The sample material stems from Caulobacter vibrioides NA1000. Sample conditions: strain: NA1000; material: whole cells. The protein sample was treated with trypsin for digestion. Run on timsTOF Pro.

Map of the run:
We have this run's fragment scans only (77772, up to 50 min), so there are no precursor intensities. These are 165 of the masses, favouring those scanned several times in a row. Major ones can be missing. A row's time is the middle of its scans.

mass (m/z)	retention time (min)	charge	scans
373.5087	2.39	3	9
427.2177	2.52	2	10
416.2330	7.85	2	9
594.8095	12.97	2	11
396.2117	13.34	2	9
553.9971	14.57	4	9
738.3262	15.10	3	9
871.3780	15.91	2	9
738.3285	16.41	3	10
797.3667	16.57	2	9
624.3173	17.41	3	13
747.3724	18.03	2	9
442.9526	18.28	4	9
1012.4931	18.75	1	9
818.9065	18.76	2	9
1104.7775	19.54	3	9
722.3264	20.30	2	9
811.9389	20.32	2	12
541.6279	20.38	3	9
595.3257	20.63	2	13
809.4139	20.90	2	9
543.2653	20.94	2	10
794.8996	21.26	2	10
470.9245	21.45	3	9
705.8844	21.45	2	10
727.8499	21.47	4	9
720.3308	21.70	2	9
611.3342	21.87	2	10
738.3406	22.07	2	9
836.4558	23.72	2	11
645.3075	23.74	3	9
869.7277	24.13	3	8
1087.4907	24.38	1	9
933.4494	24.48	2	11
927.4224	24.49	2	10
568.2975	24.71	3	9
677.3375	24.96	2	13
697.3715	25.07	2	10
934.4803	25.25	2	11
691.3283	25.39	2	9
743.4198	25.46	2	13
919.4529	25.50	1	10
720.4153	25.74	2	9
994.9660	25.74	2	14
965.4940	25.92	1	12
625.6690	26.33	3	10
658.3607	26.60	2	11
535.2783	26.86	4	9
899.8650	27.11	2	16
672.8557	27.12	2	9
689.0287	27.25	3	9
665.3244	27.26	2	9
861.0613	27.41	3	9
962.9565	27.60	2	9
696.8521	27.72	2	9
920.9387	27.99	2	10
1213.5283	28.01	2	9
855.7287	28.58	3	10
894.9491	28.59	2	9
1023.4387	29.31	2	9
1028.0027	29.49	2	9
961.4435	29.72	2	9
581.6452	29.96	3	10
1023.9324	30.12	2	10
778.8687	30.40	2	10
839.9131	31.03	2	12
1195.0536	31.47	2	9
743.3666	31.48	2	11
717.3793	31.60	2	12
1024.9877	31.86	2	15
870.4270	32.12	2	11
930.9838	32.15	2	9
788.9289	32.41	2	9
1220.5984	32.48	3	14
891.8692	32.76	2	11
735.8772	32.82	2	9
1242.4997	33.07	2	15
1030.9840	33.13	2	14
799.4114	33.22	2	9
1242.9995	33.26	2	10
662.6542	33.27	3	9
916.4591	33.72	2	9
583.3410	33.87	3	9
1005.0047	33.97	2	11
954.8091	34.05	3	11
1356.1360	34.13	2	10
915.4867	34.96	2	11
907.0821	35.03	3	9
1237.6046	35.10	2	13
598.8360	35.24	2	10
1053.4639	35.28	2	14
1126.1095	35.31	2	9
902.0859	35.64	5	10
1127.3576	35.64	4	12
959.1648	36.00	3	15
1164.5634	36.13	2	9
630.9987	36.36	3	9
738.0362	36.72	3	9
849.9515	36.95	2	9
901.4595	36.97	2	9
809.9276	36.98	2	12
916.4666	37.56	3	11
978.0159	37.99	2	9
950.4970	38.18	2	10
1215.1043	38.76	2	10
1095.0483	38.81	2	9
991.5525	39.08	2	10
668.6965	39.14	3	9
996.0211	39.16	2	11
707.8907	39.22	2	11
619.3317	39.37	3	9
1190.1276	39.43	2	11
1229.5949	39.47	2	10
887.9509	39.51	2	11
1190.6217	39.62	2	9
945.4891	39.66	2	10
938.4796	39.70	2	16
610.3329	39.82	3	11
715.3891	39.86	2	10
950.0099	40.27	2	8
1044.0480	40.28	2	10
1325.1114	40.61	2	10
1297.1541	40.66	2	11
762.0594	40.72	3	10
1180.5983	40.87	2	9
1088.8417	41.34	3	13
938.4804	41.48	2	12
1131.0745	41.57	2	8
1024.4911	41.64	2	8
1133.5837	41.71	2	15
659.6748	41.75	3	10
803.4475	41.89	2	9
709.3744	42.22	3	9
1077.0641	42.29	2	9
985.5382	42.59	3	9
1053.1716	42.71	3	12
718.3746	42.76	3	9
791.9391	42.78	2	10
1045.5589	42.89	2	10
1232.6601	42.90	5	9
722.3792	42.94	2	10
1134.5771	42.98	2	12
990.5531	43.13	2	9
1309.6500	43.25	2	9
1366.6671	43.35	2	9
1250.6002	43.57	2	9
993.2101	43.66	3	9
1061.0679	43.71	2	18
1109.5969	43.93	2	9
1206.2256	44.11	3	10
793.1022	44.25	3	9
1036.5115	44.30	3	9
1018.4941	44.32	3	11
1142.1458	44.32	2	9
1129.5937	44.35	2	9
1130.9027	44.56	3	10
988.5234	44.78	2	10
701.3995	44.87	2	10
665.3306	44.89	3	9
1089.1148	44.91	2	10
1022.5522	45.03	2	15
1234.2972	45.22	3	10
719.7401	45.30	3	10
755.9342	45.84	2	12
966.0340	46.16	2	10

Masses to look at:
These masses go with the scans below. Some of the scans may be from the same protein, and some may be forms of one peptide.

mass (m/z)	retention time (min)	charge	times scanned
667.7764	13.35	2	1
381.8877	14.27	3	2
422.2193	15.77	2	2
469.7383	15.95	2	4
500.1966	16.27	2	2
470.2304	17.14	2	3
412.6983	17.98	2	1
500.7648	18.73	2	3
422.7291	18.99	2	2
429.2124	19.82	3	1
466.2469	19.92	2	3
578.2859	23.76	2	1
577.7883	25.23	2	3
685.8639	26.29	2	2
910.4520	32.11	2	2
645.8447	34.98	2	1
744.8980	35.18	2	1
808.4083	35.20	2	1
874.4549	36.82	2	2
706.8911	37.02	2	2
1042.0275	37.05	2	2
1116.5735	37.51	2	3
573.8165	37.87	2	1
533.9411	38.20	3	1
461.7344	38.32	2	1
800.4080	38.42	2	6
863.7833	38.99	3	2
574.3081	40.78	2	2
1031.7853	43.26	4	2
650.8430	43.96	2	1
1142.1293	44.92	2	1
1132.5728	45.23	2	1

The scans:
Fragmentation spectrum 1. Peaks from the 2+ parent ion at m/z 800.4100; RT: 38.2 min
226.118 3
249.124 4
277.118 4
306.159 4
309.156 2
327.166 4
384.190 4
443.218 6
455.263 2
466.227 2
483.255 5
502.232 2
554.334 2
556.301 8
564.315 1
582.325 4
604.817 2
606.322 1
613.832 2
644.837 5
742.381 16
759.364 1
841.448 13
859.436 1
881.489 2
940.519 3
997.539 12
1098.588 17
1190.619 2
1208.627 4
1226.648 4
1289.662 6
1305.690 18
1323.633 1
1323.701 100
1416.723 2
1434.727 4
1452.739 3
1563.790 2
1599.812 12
Peaks accounted for: 1323.701 y11+, 1305.690 y11-H2O+, 1098.588 y9+, 742.381 y5+, 841.448 y6+, 997.539 y8+, 1599.812 precursor+, 556.301 y4+, 443.218 y3+, 483.255 internal PQTGV, 277.118 b2+, 1434.727 y12-H2O+, 327.166 internal PQT, 582.325 internal PQTGVV, 384.190 internal PQTG, 1208.627 y10-H2O+, 249.124 a2+, 306.159 y2+, 1226.648 y10+, 1452.739 y12+, 226.118 internal PQ, 940.519 y7+, 604.817 y10-H2O++, 502.232 b4+, 613.832 y10++, 309.156 internal PQT-H2O, 759.364 b7+
Match: FEPQTGVVWLHMR
Posterior probability: 99%
Could also be: none

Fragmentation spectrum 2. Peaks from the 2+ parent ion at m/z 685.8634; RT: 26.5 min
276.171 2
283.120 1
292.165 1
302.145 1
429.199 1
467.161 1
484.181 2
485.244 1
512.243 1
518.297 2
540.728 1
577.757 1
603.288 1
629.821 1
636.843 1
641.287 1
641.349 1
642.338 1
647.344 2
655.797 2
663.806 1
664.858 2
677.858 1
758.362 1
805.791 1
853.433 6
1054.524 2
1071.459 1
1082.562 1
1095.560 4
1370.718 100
Peaks accounted for: 1370.718 precursor+, 853.433 b7+, 1095.560 b9+, 1054.524 y9-NH3+, 518.297 y4+, 276.171 y2+, 641.349 b5+, 485.244 b4+
Match: IWGQRPDLETR
Posterior probability: 90%
Could also be: none

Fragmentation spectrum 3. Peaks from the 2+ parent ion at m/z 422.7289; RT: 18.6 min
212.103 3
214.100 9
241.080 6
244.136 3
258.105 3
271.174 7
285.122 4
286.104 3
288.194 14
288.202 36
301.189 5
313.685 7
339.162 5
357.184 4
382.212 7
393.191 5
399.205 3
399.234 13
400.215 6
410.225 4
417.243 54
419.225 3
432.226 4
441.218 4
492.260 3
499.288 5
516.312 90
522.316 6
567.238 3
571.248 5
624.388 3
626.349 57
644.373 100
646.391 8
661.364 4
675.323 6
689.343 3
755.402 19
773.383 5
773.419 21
Peaks accounted for: 644.373 y5+, 516.312 y4+, 417.243 y3+, 288.202 y2+, 773.419 y6+, 755.402 y6-H2O+, 399.234 y3-H2O+, 271.174 y2-NH3+, 313.685 y5-H2O++, 400.215 y3-NH3+, 499.288 y4-NH3+
Match: AEQVEIR
Posterior probability: 99%
Could also be: none

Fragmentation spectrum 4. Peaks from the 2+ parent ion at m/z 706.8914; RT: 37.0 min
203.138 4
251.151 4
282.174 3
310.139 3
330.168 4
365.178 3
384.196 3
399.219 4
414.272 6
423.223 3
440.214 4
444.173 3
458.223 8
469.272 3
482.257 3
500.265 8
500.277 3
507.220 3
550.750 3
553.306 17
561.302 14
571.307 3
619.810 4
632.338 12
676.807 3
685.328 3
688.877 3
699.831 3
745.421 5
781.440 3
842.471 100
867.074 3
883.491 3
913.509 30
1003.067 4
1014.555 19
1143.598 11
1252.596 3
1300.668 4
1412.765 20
Peaks accounted for: 842.471 y8+, 913.509 y9+, 1412.765 precursor+, 1014.555 y10+, 553.306 b6-H2O+, 561.302 y5+, 632.338 y6+, 1143.598 y11+, 745.421 y7+, 330.168 internal VET, 399.219 b4+, 500.277 b5+, 781.440 b8+, 571.307 b6+, 482.257 b5-H2O+
Match: LGVETAPLAESLGR
Posterior probability: 99%
Could also be: none

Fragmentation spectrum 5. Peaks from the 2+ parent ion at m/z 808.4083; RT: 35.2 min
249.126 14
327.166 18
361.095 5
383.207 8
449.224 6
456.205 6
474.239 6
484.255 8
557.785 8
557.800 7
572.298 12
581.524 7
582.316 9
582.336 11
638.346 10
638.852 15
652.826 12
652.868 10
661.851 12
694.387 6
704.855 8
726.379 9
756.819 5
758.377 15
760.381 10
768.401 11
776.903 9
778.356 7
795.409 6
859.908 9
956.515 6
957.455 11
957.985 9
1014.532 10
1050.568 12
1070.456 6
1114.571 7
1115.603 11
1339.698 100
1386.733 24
Against scan 1, the neutral mass is about 16.00 Da heavier. Moved by the same mass: that scan's y4+ to 572.298, y5+ to 758.377, y7+ to 956.515, y11+ to 1339.698.
Peaks accounted for: 1339.698 y11+, 327.166 internal PQT, 758.377 y5+, 249.126 a2+, 572.298 y4+, 557.800 y9++, 956.515 y7+
Match: FEPQTGVVWLHM[Oxidation]R
Posterior probability: 90%
Could also be: none

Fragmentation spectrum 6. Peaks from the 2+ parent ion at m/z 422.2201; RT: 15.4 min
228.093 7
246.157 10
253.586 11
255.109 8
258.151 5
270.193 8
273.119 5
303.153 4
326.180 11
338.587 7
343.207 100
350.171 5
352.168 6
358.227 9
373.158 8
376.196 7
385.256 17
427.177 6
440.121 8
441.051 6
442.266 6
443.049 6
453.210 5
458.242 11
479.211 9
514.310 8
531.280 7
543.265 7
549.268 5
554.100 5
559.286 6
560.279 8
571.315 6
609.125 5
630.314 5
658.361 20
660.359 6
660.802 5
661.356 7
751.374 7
Peaks accounted for: 343.207 y3+, 658.361 y6+, 458.242 y4+, 326.180 y3-NH3+, 246.157 y2+, 255.109 b3-H2O+, 571.315 y5+, 273.119 b3+
Match: GQSIDPAR
Posterior probability: 99%
Could also be: none

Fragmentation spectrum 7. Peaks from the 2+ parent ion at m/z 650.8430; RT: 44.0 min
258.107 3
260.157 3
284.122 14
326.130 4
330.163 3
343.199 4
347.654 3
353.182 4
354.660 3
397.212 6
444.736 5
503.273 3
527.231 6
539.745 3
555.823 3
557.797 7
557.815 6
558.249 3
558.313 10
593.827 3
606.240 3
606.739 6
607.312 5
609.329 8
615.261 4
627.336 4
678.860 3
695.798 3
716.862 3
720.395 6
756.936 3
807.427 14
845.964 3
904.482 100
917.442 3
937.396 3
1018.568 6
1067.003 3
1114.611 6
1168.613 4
Peaks accounted for: 904.482 y8+, 284.122 b3+, 807.427 y7+, 1114.611 y10+, 720.395 y6+, 557.815 y10++, 397.212 b4+, 607.312 y5+, 1168.613 y11-NH3+, 627.336 internal PSLSEL, 330.163 internal LSE
Match: DAPLPSLSELMK
Posterior probability: 99%
Could also be: none

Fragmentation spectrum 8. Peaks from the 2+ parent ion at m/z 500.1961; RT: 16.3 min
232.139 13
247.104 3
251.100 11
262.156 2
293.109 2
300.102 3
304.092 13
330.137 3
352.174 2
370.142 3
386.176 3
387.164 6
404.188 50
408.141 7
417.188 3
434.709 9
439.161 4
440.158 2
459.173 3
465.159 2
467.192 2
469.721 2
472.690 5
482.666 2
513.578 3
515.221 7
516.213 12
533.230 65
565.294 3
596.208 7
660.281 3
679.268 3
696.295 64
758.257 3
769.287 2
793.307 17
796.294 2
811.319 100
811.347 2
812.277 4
Peaks accounted for: 811.319 y7+, 533.230 y5+, 696.295 y6+, 404.188 y4+, 793.307 y7-H2O+, 304.092 b3+, 232.139 y2+, 516.213 y5-NH3+, 408.141 internal DYE, 596.208 b5+, 515.221 y5-H2O+, 387.164 y4-NH3+, 679.268 y6-NH3+, 386.176 y4-H2O+, 330.137 y3-NH3+, 465.159 internal DYEG
Match: GMDYEGDGR
Posterior probability: 99%
Could also be: none

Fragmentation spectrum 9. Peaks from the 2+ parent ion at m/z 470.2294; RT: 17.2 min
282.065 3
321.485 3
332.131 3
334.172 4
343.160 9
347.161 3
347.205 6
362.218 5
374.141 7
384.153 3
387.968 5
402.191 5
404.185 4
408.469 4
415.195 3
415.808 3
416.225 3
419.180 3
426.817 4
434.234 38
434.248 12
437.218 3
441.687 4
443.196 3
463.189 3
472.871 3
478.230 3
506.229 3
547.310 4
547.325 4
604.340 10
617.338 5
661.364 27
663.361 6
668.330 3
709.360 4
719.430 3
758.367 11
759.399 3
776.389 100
Peaks accounted for: 776.389 y8+, 434.234 y4+, 661.364 y7+, 758.367 y8-H2O+, 604.340 y6+, 343.160 internal N[Deamidated]GGI, 347.205 y3+, 547.325 y5+, 416.225 y4-H2O+, 506.229 b5+, 478.230 a5+
Match: YN[Deamidated]GGISATR
Posterior probability: 99%
Could also be: none

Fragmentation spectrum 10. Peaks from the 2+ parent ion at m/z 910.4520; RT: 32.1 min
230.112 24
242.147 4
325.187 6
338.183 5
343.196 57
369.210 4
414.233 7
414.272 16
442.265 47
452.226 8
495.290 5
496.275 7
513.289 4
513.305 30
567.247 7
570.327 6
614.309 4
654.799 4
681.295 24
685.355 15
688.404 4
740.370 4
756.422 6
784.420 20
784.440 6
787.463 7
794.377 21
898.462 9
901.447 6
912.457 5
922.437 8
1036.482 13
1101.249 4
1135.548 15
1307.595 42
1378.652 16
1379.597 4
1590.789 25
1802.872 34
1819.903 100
Peaks accounted for: 1819.903 precursor+, 343.196 b3+, 442.265 b4+, 1307.595 y12+, 513.305 b5+, 1590.789 y15+, 230.112 b2+, 681.295 y6+, 794.377 y7+, 784.420 b8+, 1378.652 y13+, 414.272 a4+, 1135.548 y10+, 685.355 b7+, 1036.482 y9+, 898.462 b9+, 452.226 y4+, 922.437 y8+, 567.247 y5+, 496.275 b5-NH3+, 901.447 precursor-H2O++, 756.422 a8+, 325.187 b3-H2O+, 570.327 b6+, 338.183 y2+, 495.290 b5-H2O+
Match: TQLVAGDVNQLNDGGYR
Posterior probability: 99%
Could also be: none

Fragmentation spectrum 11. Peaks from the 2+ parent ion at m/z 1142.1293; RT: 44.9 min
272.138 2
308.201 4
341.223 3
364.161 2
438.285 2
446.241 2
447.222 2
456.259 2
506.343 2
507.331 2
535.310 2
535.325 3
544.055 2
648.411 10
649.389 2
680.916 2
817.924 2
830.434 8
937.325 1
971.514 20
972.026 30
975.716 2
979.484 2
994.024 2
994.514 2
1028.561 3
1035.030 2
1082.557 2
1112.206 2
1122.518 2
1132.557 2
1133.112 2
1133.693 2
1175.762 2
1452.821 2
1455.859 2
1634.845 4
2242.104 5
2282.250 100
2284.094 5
Peaks accounted for: nothing assigned
Match: no peptide assigned

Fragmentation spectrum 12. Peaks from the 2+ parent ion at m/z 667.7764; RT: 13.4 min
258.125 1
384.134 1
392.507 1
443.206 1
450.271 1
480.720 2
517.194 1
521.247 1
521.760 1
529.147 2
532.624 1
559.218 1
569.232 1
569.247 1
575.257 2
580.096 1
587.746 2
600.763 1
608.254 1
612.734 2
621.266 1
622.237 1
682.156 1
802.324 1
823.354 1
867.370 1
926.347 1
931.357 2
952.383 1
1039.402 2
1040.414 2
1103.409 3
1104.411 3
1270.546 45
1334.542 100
Peaks accounted for: 1334.542 precursor+, 1104.411 b9+ isotope, 1103.409 b9+, 575.257 b5-CH4SO+, 931.357 b7+, 802.324 b6+, 622.237 b5-NH3+
Match: YRGM[Oxidation]DYEGDGR
Posterior probability: 90%
Could also be: none

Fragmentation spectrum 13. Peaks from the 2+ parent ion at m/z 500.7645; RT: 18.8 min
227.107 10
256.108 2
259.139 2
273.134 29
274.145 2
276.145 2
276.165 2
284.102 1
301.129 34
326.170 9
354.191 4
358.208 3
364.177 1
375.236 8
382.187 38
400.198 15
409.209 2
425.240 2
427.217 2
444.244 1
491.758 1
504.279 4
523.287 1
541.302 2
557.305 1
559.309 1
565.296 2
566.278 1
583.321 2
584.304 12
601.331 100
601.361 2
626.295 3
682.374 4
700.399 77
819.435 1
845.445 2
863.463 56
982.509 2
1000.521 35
Peaks accounted for: 601.331 y5+, 700.399 y6+, 863.463 y7+, 382.187 b3-H2O+, 1000.521 precursor+, 301.129 b2+, 273.134 a2+, 400.198 b3+, 584.304 y5-NH3+, 326.170 internal VPE, 375.236 y3+, 504.279 y4+, 358.208 y3-NH3+, 626.295 b5+, 427.217 internal PEVT, 259.139 y2-NH3+, 583.321 y5-H2O+, 276.165 y2+, 425.240 internal VPEV, 845.445 y7-H2O+, 491.758 precursor-H2O++
Match: HYVPEVTR
Posterior probability: 99%
Could also be: none

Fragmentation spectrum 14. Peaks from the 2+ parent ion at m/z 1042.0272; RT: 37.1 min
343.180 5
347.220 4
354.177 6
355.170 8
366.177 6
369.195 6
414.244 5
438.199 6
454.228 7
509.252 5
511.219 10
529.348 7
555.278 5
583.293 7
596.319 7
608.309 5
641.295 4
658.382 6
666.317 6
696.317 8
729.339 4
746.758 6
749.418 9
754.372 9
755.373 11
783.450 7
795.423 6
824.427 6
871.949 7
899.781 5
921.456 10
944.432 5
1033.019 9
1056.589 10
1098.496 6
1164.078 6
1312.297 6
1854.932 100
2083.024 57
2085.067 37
Peaks accounted for: 1854.932 y18+, 754.372 b8+, 1033.019 precursor-H2O++, 454.228 b5+, 354.177 internal PGAQ, 666.317 b7-NH3+, 658.382 y6+
Match: LDPGAQTASWNGQVEALTPK
Posterior probability: 90%
Could also be: none

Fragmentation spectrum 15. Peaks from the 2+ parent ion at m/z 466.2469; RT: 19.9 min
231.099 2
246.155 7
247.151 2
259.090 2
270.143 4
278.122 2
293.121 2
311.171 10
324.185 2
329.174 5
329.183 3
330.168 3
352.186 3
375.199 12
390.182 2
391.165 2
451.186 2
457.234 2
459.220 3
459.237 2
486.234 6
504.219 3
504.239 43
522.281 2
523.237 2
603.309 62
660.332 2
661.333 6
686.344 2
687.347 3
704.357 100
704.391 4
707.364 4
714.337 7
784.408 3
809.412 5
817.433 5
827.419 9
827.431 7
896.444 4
Peaks accounted for: 704.357 y6+, 603.309 y5+, 504.239 y4+, 375.199 y3+, 311.171 b3-H2O+, 246.155 y2+, 486.234 y4-H2O+, 817.433 y7+, 329.183 b3+, 330.168 internal TVE, 231.099 internal EE-CO, 686.344 b6+, 457.234 precursor-H2O++, 259.090 internal EE
Match: NLTVEEAR
Posterior probability: 99%
Could also be: none

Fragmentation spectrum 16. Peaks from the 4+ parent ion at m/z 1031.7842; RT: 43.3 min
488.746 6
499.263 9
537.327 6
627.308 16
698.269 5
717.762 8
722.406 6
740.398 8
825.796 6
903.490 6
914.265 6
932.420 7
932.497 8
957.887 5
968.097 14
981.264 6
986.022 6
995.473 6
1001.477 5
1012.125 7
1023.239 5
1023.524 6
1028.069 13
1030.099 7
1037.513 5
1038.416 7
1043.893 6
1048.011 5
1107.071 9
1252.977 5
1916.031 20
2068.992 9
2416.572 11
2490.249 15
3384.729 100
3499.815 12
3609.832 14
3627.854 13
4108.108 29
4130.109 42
Peaks accounted for: 3384.729 y32+, 1916.031 y19+, 627.308 b6+, 2490.249 y24+, 740.398 b7+, 1023.524 b10+, 1048.011 b19++
Match: ADALQQLPADQIDRVEVMTNPSAAYRPDGSGGVINLITK
Posterior probability: 60%
Could also be: none

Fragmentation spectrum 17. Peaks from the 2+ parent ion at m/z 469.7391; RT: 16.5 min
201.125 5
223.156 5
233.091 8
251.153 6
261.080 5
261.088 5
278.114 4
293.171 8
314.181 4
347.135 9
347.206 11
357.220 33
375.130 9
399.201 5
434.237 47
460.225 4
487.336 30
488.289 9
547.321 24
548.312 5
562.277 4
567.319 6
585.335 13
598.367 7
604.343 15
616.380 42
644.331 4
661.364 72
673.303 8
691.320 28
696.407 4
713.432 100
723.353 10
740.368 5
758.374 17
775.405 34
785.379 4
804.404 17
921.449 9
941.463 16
Compared with scan 9, this peptide measures about 0.98 Da lighter. Shared peaks include scan 9's y3+, y4+, y5+, y6+ and y7+. Moved by the same mass: scan 9's y8+ to 775.405.
Peaks accounted for: 661.364 y7+, 434.237 y4+, 775.405 y8+, 547.321 y5+, 758.374 y8-NH3+, 604.343 y6+, 347.206 y3+, 375.130 b4-NH3+, 261.088 b2-NH3+, 278.114 b2+
Match: YNGGISATR
Posterior probability: 99%
Could also be: none

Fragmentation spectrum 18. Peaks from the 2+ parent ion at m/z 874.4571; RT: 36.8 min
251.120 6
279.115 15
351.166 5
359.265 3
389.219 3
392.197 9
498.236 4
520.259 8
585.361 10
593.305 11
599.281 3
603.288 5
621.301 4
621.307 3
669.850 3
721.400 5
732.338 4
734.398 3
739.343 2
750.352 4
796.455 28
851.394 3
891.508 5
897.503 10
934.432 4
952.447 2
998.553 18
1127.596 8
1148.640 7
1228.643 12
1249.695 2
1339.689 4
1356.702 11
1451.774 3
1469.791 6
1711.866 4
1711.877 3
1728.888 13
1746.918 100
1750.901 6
Peaks accounted for: 796.455 y7+, 998.553 y9+, 279.115 b2+, 1228.643 y11+, 1356.702 y12+, 897.503 y8+, 585.361 y5+, 392.197 b3+, 520.259 b4+, 1127.596 y10+, 1469.791 y13+, 251.120 a2+, 732.338 b6-H2O+, 934.432 b8-H2O+, 750.352 b6+, 621.307 b5+, 1451.774 y13-H2O+, 359.265 y3+, 669.850 y12-H2O++, 389.219 internal FIQ, 851.394 b7+, 952.447 b8+
Match: MFIQTETTPNPEVLK
Posterior probability: 90%
Could also be: none

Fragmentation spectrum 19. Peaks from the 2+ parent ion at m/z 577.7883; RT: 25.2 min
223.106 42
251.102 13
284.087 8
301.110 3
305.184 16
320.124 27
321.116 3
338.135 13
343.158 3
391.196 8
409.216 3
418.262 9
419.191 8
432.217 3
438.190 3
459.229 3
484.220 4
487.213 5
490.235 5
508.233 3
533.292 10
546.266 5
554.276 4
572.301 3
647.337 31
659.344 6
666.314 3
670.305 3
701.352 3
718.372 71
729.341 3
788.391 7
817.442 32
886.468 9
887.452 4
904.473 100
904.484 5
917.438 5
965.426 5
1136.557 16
Peaks accounted for: 904.473 y9+, 718.372 y7+, 223.106 a2+, 817.442 y8+, 647.337 y6+, 320.124 b3-H2O+, 305.184 y3+, 338.135 b3+, 251.102 b2+, 533.292 y5+, 886.468 y9-H2O+, 418.262 y4+, 419.191 b4-H2O+, 490.235 b5-H2O+, 887.452 y9-NH3+, 701.352 y7-NH3+
Match: SYSVANDLSAK
Posterior probability: 99%
Could also be: none

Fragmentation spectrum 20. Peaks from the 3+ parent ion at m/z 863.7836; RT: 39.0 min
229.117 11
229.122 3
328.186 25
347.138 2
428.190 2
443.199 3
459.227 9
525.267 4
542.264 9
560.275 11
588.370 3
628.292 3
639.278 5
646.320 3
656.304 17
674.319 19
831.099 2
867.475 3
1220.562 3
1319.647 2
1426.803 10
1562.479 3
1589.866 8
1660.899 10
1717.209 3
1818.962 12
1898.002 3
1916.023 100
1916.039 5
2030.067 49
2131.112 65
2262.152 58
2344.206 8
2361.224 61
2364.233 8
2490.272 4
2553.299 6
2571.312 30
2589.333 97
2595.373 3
Peaks accounted for: 1916.023 y19+, 2589.333 precursor+, 2131.112 y21+, 2361.224 y23+, 2262.152 y22+, 2030.067 y20+, 328.186 b3+, 674.319 b6+, 656.304 b6-H2O+, 1818.962 y18+, 560.275 b5+, 229.117 b2+, 1660.899 y16+, 1426.803 y14+, 542.264 b5-H2O+, 459.227 b4+, 1589.866 y15+, 2344.206 y23-NH3+, 2490.272 y24+, 1898.002 y19-H2O+, 646.320 a6+, 588.370 y5+, 347.138 internal MTN, 1319.647 b12+
Match: VEVMTNPSAAYRPDGSGGVINLITK
Posterior probability: 99%
Could also be: none

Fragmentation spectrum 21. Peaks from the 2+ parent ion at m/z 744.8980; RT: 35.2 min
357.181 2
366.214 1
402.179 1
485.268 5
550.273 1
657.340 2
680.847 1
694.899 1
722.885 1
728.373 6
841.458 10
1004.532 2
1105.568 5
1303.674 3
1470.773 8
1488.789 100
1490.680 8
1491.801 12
Peaks accounted for: 1488.789 precursor+, 841.458 y7+, 728.373 y6+, 485.268 b5+, 1105.568 y9+, 1303.674 y11+, 657.340 y5+, 1004.532 b10+, 680.847 y12++, 366.214 b4-H2O+
Match: KGPTTYLATAFYR
Posterior probability: 99%
Could also be: none

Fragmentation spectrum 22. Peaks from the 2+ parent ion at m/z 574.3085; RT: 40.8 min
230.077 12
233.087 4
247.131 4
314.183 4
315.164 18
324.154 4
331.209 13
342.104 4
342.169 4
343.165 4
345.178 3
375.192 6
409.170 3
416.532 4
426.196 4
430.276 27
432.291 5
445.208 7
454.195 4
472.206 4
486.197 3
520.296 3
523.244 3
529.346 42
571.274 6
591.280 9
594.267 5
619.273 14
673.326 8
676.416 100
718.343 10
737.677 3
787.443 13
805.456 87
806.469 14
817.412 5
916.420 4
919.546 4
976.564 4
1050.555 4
Peaks accounted for: 676.416 y6+, 805.456 y7+, 529.346 y5+, 430.276 y4+, 619.273 b6+, 787.443 y7-H2O+, 331.209 y3+, 230.077 b3+, 718.343 b7+, 591.280 a6+, 817.412 b8+, 472.206 b5+, 454.195 b5-H2O+, 343.165 b4+, 314.183 y3-NH3+
Match: N[Deamidated]GGLEFVVVGR
Posterior probability: 95%
Could also be: none

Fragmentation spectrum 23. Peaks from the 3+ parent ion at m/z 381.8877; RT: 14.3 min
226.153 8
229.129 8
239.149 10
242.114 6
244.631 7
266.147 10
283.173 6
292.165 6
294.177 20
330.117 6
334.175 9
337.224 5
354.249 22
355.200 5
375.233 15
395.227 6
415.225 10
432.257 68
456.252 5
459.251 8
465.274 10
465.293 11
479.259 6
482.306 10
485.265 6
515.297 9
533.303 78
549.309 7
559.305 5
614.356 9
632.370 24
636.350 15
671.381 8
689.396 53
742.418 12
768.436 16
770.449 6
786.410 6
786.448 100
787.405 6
Peaks accounted for: 786.448 y8+, 533.303 y5+, 432.257 y4+, 689.396 y7+, 632.370 y6+, 768.436 y8-H2O+, 375.233 y3+, 415.225 y4-NH3+, 515.297 y5-H2O+, 614.356 y6-H2O+, 671.381 y7-H2O+, 226.153 internal KP, 485.265 b10++, 355.200 internal PGVT
Match: TQKPGVTGTVR
Posterior probability: 99%
Could also be: none

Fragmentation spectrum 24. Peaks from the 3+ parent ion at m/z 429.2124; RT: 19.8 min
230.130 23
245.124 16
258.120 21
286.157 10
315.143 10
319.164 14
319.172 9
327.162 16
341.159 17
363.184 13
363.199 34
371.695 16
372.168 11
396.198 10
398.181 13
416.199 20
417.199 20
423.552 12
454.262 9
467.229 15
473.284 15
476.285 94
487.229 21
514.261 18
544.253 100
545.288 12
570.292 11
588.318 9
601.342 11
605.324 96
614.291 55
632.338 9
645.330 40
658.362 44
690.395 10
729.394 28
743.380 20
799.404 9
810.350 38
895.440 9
Peaks accounted for: 544.253 b6+, 605.324 y5+, 476.285 y4+, 810.350 b8+, 363.199 y3+, 230.130 y4-NH3++, 258.120 b2-H2O+, 487.229 b5+, 416.199 b4+, 341.159 b7++, 245.124 y2-NH3+, 371.695 y6++, 398.181 b4-H2O+, 363.184 y6-NH3++, 799.404 y7+
Match: QFT[Dehydrated]GAGHELTSR
Posterior probability: 85%
Could also be: none

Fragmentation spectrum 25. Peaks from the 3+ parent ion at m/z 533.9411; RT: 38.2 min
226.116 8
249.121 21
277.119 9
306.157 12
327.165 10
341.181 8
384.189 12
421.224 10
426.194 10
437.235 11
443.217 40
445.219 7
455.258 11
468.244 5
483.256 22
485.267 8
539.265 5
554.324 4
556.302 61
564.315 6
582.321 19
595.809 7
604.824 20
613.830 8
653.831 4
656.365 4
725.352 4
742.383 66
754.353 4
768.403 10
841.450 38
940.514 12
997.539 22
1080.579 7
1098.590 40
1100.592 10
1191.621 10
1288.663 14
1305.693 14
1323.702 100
Same neutral mass as scan 1, in a different charge state and at about the same time. Recurring here: scan 1's y4+, y5+, y6+, y7+, y8+, y9+, y10++ and y11+.
Peaks accounted for: 1323.702 y11+, 742.383 y5+, 556.302 y4+, 443.217 y3+, 1098.590 y9+, 841.450 y6+, 483.256 internal PQTGV, 997.539 y8+, 249.121 a2+, 604.824 y10-H2O++, 582.321 internal PQTGVV, 1305.693 y11-H2O+, 384.189 internal PQTG, 940.514 y7+, 306.157 y2+, 421.224 y6++, 426.194 y3-NH3+, 327.165 internal PQT, 277.119 b2+, 226.116 internal PQ, 613.830 y10++, 1080.579 y9-H2O+, 653.831 y11-NH3++, 725.352 y5-NH3+
Match: FEPQTGVVWLHMR
Posterior probability: 99%
Could also be: none

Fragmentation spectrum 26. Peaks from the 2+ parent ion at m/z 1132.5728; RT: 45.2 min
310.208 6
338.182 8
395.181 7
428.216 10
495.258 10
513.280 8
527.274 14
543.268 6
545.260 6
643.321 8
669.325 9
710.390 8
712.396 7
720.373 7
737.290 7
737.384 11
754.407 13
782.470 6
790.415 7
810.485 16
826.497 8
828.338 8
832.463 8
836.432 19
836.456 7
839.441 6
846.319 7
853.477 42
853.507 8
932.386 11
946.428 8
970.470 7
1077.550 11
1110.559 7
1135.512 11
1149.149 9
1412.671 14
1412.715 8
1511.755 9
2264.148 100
Peaks accounted for: 2264.148 precursor+, 853.477 b8+, 754.407 b7+, 737.384 b7-NH3+, 495.258 b5-NH3+, 428.216 internal LGQE, 643.321 y5+, 338.182 y2+, 836.456 b8-NH3+, 1110.559 b10+, 839.441 y7+
Match: NVLGQELVPC[Carbamidomethyl]SLDPVTGFYR
Posterior probability: 90%
Could also be: none

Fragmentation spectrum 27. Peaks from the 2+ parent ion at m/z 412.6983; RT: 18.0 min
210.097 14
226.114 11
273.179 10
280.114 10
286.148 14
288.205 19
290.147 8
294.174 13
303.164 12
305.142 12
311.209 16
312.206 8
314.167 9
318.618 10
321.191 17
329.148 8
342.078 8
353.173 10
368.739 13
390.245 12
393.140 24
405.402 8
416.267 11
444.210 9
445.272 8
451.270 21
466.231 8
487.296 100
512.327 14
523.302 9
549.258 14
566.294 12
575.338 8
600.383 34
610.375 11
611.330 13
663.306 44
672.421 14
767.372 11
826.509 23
Peaks accounted for: 663.306 y5-NH3+, 451.270 y3+, 288.205 y2+, 549.258 y4-NH3+, 566.294 y4+, 767.372 y6+
Match: GSNDYLR
Posterior probability: 98%
Could also be: none

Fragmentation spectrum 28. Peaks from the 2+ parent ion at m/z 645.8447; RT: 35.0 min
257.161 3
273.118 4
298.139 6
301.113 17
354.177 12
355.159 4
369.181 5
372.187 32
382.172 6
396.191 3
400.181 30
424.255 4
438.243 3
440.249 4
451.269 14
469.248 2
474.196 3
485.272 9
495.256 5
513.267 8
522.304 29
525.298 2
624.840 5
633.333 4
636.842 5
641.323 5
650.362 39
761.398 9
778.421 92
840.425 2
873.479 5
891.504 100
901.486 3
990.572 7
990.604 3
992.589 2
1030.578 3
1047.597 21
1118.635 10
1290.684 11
Peaks accounted for: 891.504 y7+, 778.421 y6+, 650.362 y5+, 372.187 a5+, 400.181 b5+, 522.304 y4+, 1047.597 y9+, 301.113 b4+, 451.269 y3+, 1290.684 precursor+, 1118.635 y10+, 485.272 a6+, 761.398 y6-NH3+, 513.267 b6+, 990.572 y8+, 382.172 b5-H2O+, 641.323 b7+, 495.256 b6-H2O+, 636.842 precursor-H2O++, 633.333 y5-NH3+, 273.118 a4+, 1030.578 y9-NH3+, 840.425 b9+
Match: N[Deamidated]GAGVIQQAYLR
Posterior probability: 99%
Could also be: none

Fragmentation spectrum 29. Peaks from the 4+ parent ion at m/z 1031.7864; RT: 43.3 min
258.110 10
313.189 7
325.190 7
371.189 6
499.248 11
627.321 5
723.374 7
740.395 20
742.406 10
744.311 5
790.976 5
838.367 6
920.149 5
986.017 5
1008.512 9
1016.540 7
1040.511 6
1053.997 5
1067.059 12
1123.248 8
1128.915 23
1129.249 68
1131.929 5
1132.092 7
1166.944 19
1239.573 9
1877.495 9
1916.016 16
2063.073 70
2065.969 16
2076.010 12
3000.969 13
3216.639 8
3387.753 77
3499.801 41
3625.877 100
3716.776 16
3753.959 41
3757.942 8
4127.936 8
Peaks accounted for: 3625.877 y34+, 1129.249 y32+++ isotope, 3753.959 y35+, 1128.915 y32+++, 740.395 b7+, 1916.016 y19+, 499.248 b5+, 258.110 b3+, 1877.495 y35++, 3216.639 y30+, 313.189 internal ALQ, 723.374 b7-NH3+, 371.189 b4+, 627.321 b6+
Match: ADALQQLPADQIDRVEVMTNPSAAYRPDGSGGVINLITK
Posterior probability: 60%
Could also be: none

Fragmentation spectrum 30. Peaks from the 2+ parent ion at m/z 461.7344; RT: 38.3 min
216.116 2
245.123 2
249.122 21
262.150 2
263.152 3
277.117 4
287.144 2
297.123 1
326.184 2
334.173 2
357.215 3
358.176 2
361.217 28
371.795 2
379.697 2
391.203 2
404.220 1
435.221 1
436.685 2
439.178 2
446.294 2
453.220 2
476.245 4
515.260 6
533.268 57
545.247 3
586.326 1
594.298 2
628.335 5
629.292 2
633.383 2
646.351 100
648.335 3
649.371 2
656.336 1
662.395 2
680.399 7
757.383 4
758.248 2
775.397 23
Peaks accounted for: 646.351 y6+, 533.268 y5+, 361.217 y3+, 775.397 y7+, 249.122 a2+, 515.260 y5-H2O+, 628.335 y6-H2O+, 757.383 y7-H2O+, 476.245 y4+, 277.117 b2+, 245.123 y2-NH3+, 453.220 precursor-NH3++, 262.150 y2+
Match: FELGDVSR
Posterior probability: 99%
Could also be: none

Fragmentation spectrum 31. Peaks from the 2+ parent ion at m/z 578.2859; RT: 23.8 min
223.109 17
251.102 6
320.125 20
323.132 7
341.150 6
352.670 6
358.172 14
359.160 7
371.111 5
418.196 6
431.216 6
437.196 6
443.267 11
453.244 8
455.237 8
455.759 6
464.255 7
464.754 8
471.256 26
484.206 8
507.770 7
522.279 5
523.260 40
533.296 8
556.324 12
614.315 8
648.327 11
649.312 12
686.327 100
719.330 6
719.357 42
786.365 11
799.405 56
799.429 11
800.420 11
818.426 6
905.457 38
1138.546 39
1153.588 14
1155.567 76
Compared with scan 19, this peptide measures about 1.00 Da heavier. Recurring here: scan 19's b2+ and y5+. Moved by the same mass: scan 19's y6+ to 648.327, y7+ to 719.357, y8+ to 818.426, y9+ to 905.457.
Peaks accounted for: 719.357 y7+, 905.457 y9+, 320.125 b3-H2O+, 223.109 a2+, 800.420 y8-H2O+, 648.327 y6+, 533.296 y5+, 437.196 b4+, 251.102 b2+, 818.426 y8+
Match: SYSVAN[Deamidated]DLSAK
Posterior probability: 90%
Could also be: none

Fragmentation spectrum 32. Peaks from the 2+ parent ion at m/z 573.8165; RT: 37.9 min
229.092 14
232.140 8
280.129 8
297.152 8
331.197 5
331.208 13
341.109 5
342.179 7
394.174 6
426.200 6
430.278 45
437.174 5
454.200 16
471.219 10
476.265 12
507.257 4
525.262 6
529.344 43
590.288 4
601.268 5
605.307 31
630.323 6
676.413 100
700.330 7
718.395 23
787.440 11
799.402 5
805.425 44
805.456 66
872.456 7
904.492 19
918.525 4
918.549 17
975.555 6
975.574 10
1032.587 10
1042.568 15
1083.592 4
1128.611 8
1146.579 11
Compared with scan 22, the neutral mass is about 0.98 Da lighter. Shared peaks include scan 22's y3+, y4+, y5+, y6+ and y7+. Moved by the same mass: that scan's b3+ to 229.092, b4+ to 342.179, b5+ to 471.219.
Peaks accounted for: 676.413 y6+, 805.456 y7+, 430.278 y4+, 529.344 y5+, 918.549 y8+, 454.200 b5-NH3+, 229.092 b3+, 331.208 y3+, 787.440 y7-H2O+, 1032.587 y10+, 471.219 b5+, 232.140 y2+, 700.330 b7-NH3+, 342.179 b4+, 975.555 y9+, 601.268 b6-NH3+, 799.402 b8-NH3+
Match: NGGLEFVVVGR
Posterior probability: 99%
Could also be: none

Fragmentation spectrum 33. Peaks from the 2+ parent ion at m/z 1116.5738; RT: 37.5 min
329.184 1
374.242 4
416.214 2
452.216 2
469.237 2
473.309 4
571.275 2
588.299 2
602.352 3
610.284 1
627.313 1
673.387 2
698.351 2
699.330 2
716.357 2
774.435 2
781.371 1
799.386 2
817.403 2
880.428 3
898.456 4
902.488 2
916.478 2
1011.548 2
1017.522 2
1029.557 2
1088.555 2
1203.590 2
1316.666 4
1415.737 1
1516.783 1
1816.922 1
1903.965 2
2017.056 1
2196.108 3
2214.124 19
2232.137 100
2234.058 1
Peaks accounted for: 2232.137 precursor+, 1316.666 y12+, 374.242 y3+, 473.309 y4+, 898.456 b10-H2O+, 602.352 y5+, 588.299 b6+, 1203.590 y11+, 1088.555 y10+, 916.478 b10+, 799.386 b9-H2O+, 817.403 b9+, 699.330 b8-NH3+, 571.275 b6-NH3+, 1017.522 y9+, 902.488 y8+, 469.237 b5-H2O+, 673.387 y6+, 1029.557 b11+, 716.357 b8+, 1011.548 b11-H2O+, 416.214 b4+, 774.435 y7+, 698.351 b8-H2O+, 1903.965 y19+, 1415.737 y13+, 2017.056 y20+, 1516.783 y14+, 1816.922 y18+, 627.313 b7-H2O+, 329.184 b3+
Match: QSLSATGATVLDADQTAEVLNK
Posterior probability: 99%
Could also be: none

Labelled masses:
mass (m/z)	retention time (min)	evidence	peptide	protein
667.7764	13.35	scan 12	YRGM[Oxidation]DYEGDGR	TonB-dependent receptor (A0A0H3C6P3)
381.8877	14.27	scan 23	TQKPGVTGTVR	TonB-dependent receptor (A0A0H3C6P3)
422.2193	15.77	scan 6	GQSIDPAR	TonB-dependent receptor (A0A0H3C6P3)
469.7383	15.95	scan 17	YNGGISATR	TonB-dependent receptor (A0A0H3C6P3)
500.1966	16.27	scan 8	GMDYEGDGR	TonB-dependent receptor (A0A0H3C6P3)
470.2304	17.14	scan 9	YN[Deamidated]GGISATR	TonB-dependent receptor (A0A0H3C6P3)
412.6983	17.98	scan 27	GSNDYLR	TonB-dependent receptor (A0A0H3C6P3)
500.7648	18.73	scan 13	HYVPEVTR	Mitochondrial-type Fe-S cluster assembly protein NFU (A0A0H3C5V1)
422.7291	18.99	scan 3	AEQVEIR	TonB-dependent receptor (A0A0H3C6P3)
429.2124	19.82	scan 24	QFT[Dehydrated]GAGHELTSR	TonB-dependent receptor (A0A0H3C6P3)
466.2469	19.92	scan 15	NLTVEEAR	Molybdopterin molybdenumtransferase (A0A0H3CCZ0)
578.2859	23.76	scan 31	SYSVAN[Deamidated]DLSAK	TonB-dependent receptor (A0A0H3C6P3)
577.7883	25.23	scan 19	SYSVANDLSAK	TonB-dependent receptor (A0A0H3C6P3)
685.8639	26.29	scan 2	IWGQRPDLETR	Two-component response regulator (A0A0H3CD95)
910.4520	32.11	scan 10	TQLVAGDVNQLNDGGYR	DUF4139 domain-containing protein (A0A0H3C8L8)
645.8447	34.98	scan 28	N[Deamidated]GAGVIQQAYLR	TonB-dependent receptor (A0A0H3C6P3)
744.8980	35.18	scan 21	KGPTTYLATAFYR	TonB-dependent receptor (A0A0H3C6P3)
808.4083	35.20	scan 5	FEPQTGVVWLHM[Oxidation]R	Mitochondrial-type Fe-S cluster assembly protein NFU (A0A0H3C5V1)
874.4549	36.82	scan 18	MFIQTETTPNPEVLK	Mitochondrial-type Fe-S cluster assembly protein NFU (A0A0H3C5V1)
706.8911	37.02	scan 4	LGVETAPLAESLGR	Molybdopterin molybdenumtransferase (A0A0H3CCZ0)
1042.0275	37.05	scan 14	LDPGAQTASWNGQVEALTPK	Two-component response regulator (A0A0H3CD95)
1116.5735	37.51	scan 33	QSLSATGATVLDADQTAEVLNK	TonB-dependent receptor (A0A0H3C6P3)
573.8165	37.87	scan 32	NGGLEFVVVGR	TonB-dependent receptor (A0A0H3C6P3)
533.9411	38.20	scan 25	FEPQTGVVWLHMR	Mitochondrial-type Fe-S cluster assembly protein NFU (A0A0H3C5V1)
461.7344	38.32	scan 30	FELGDVSR	Mitochondrial-type Fe-S cluster assembly protein NFU (A0A0H3C5V1)
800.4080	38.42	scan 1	FEPQTGVVWLHMR	Mitochondrial-type Fe-S cluster assembly protein NFU (A0A0H3C5V1)
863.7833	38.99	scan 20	VEVMTNPSAAYRPDGSGGVINLITK	TonB-dependent receptor (A0A0H3C6P3)
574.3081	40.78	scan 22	N[Deamidated]GGLEFVVVGR	TonB-dependent receptor (A0A0H3C6P3)
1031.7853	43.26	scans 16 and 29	ADALQQLPADQIDRVEVMTNPSAAYRPDGSGGVINLITK (uncertain)	TonB-dependent receptor (A0A0H3C6P3), if the peptide is right
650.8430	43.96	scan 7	DAPLPSLSELMK	Two-component response regulator (A0A0H3CD95)
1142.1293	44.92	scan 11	unknown	-
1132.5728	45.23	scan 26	NVLGQELVPC[Carbamidomethyl]SLDPVTGFYR	DUF2237 domain-containing protein (A0A0H3CD39)

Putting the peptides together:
- Scans 1, 5, 13, 18, 25 and 30: 4 peptides of Mitochondrial-type Fe-S cluster assembly protein NFU (CCNA_00060, A0A0H3C5V1). These scans cover residues 1-15, 46-53, 143-155 and 178-185 of its 190 residues.
- Scans 2, 7 and 14: 3 peptides of Two-component response regulator (CCNA_03434, A0A0H3CD95). These scans cover residues 25-36, 171-190 and 215-225 of its 270 residues.
- Scans 3, 6, 8, 9, 12, 17, 19, 20, 21, 22, 23, 24, 27, 28, 31, 32 and 33: 14 peptides of TonB-dependent receptor (CCNA_00858, A0A0H3C6P3). These scans cover residues 71-81, 143-167, 169-179, 188-196, 223-244, 270-280, 287-298, 318-329, 408-415, 447-453, 463-469, 537-549 and 579-589 of its 737 residues. Scans 16 and 29 may belong here too.
- Scans 4 and 15: 2 peptides of Molybdopterin molybdenumtransferase (CCNA_03315, A0A0H3CCZ0). These scans cover residues 11-18 and 28-41 of its 408 residues.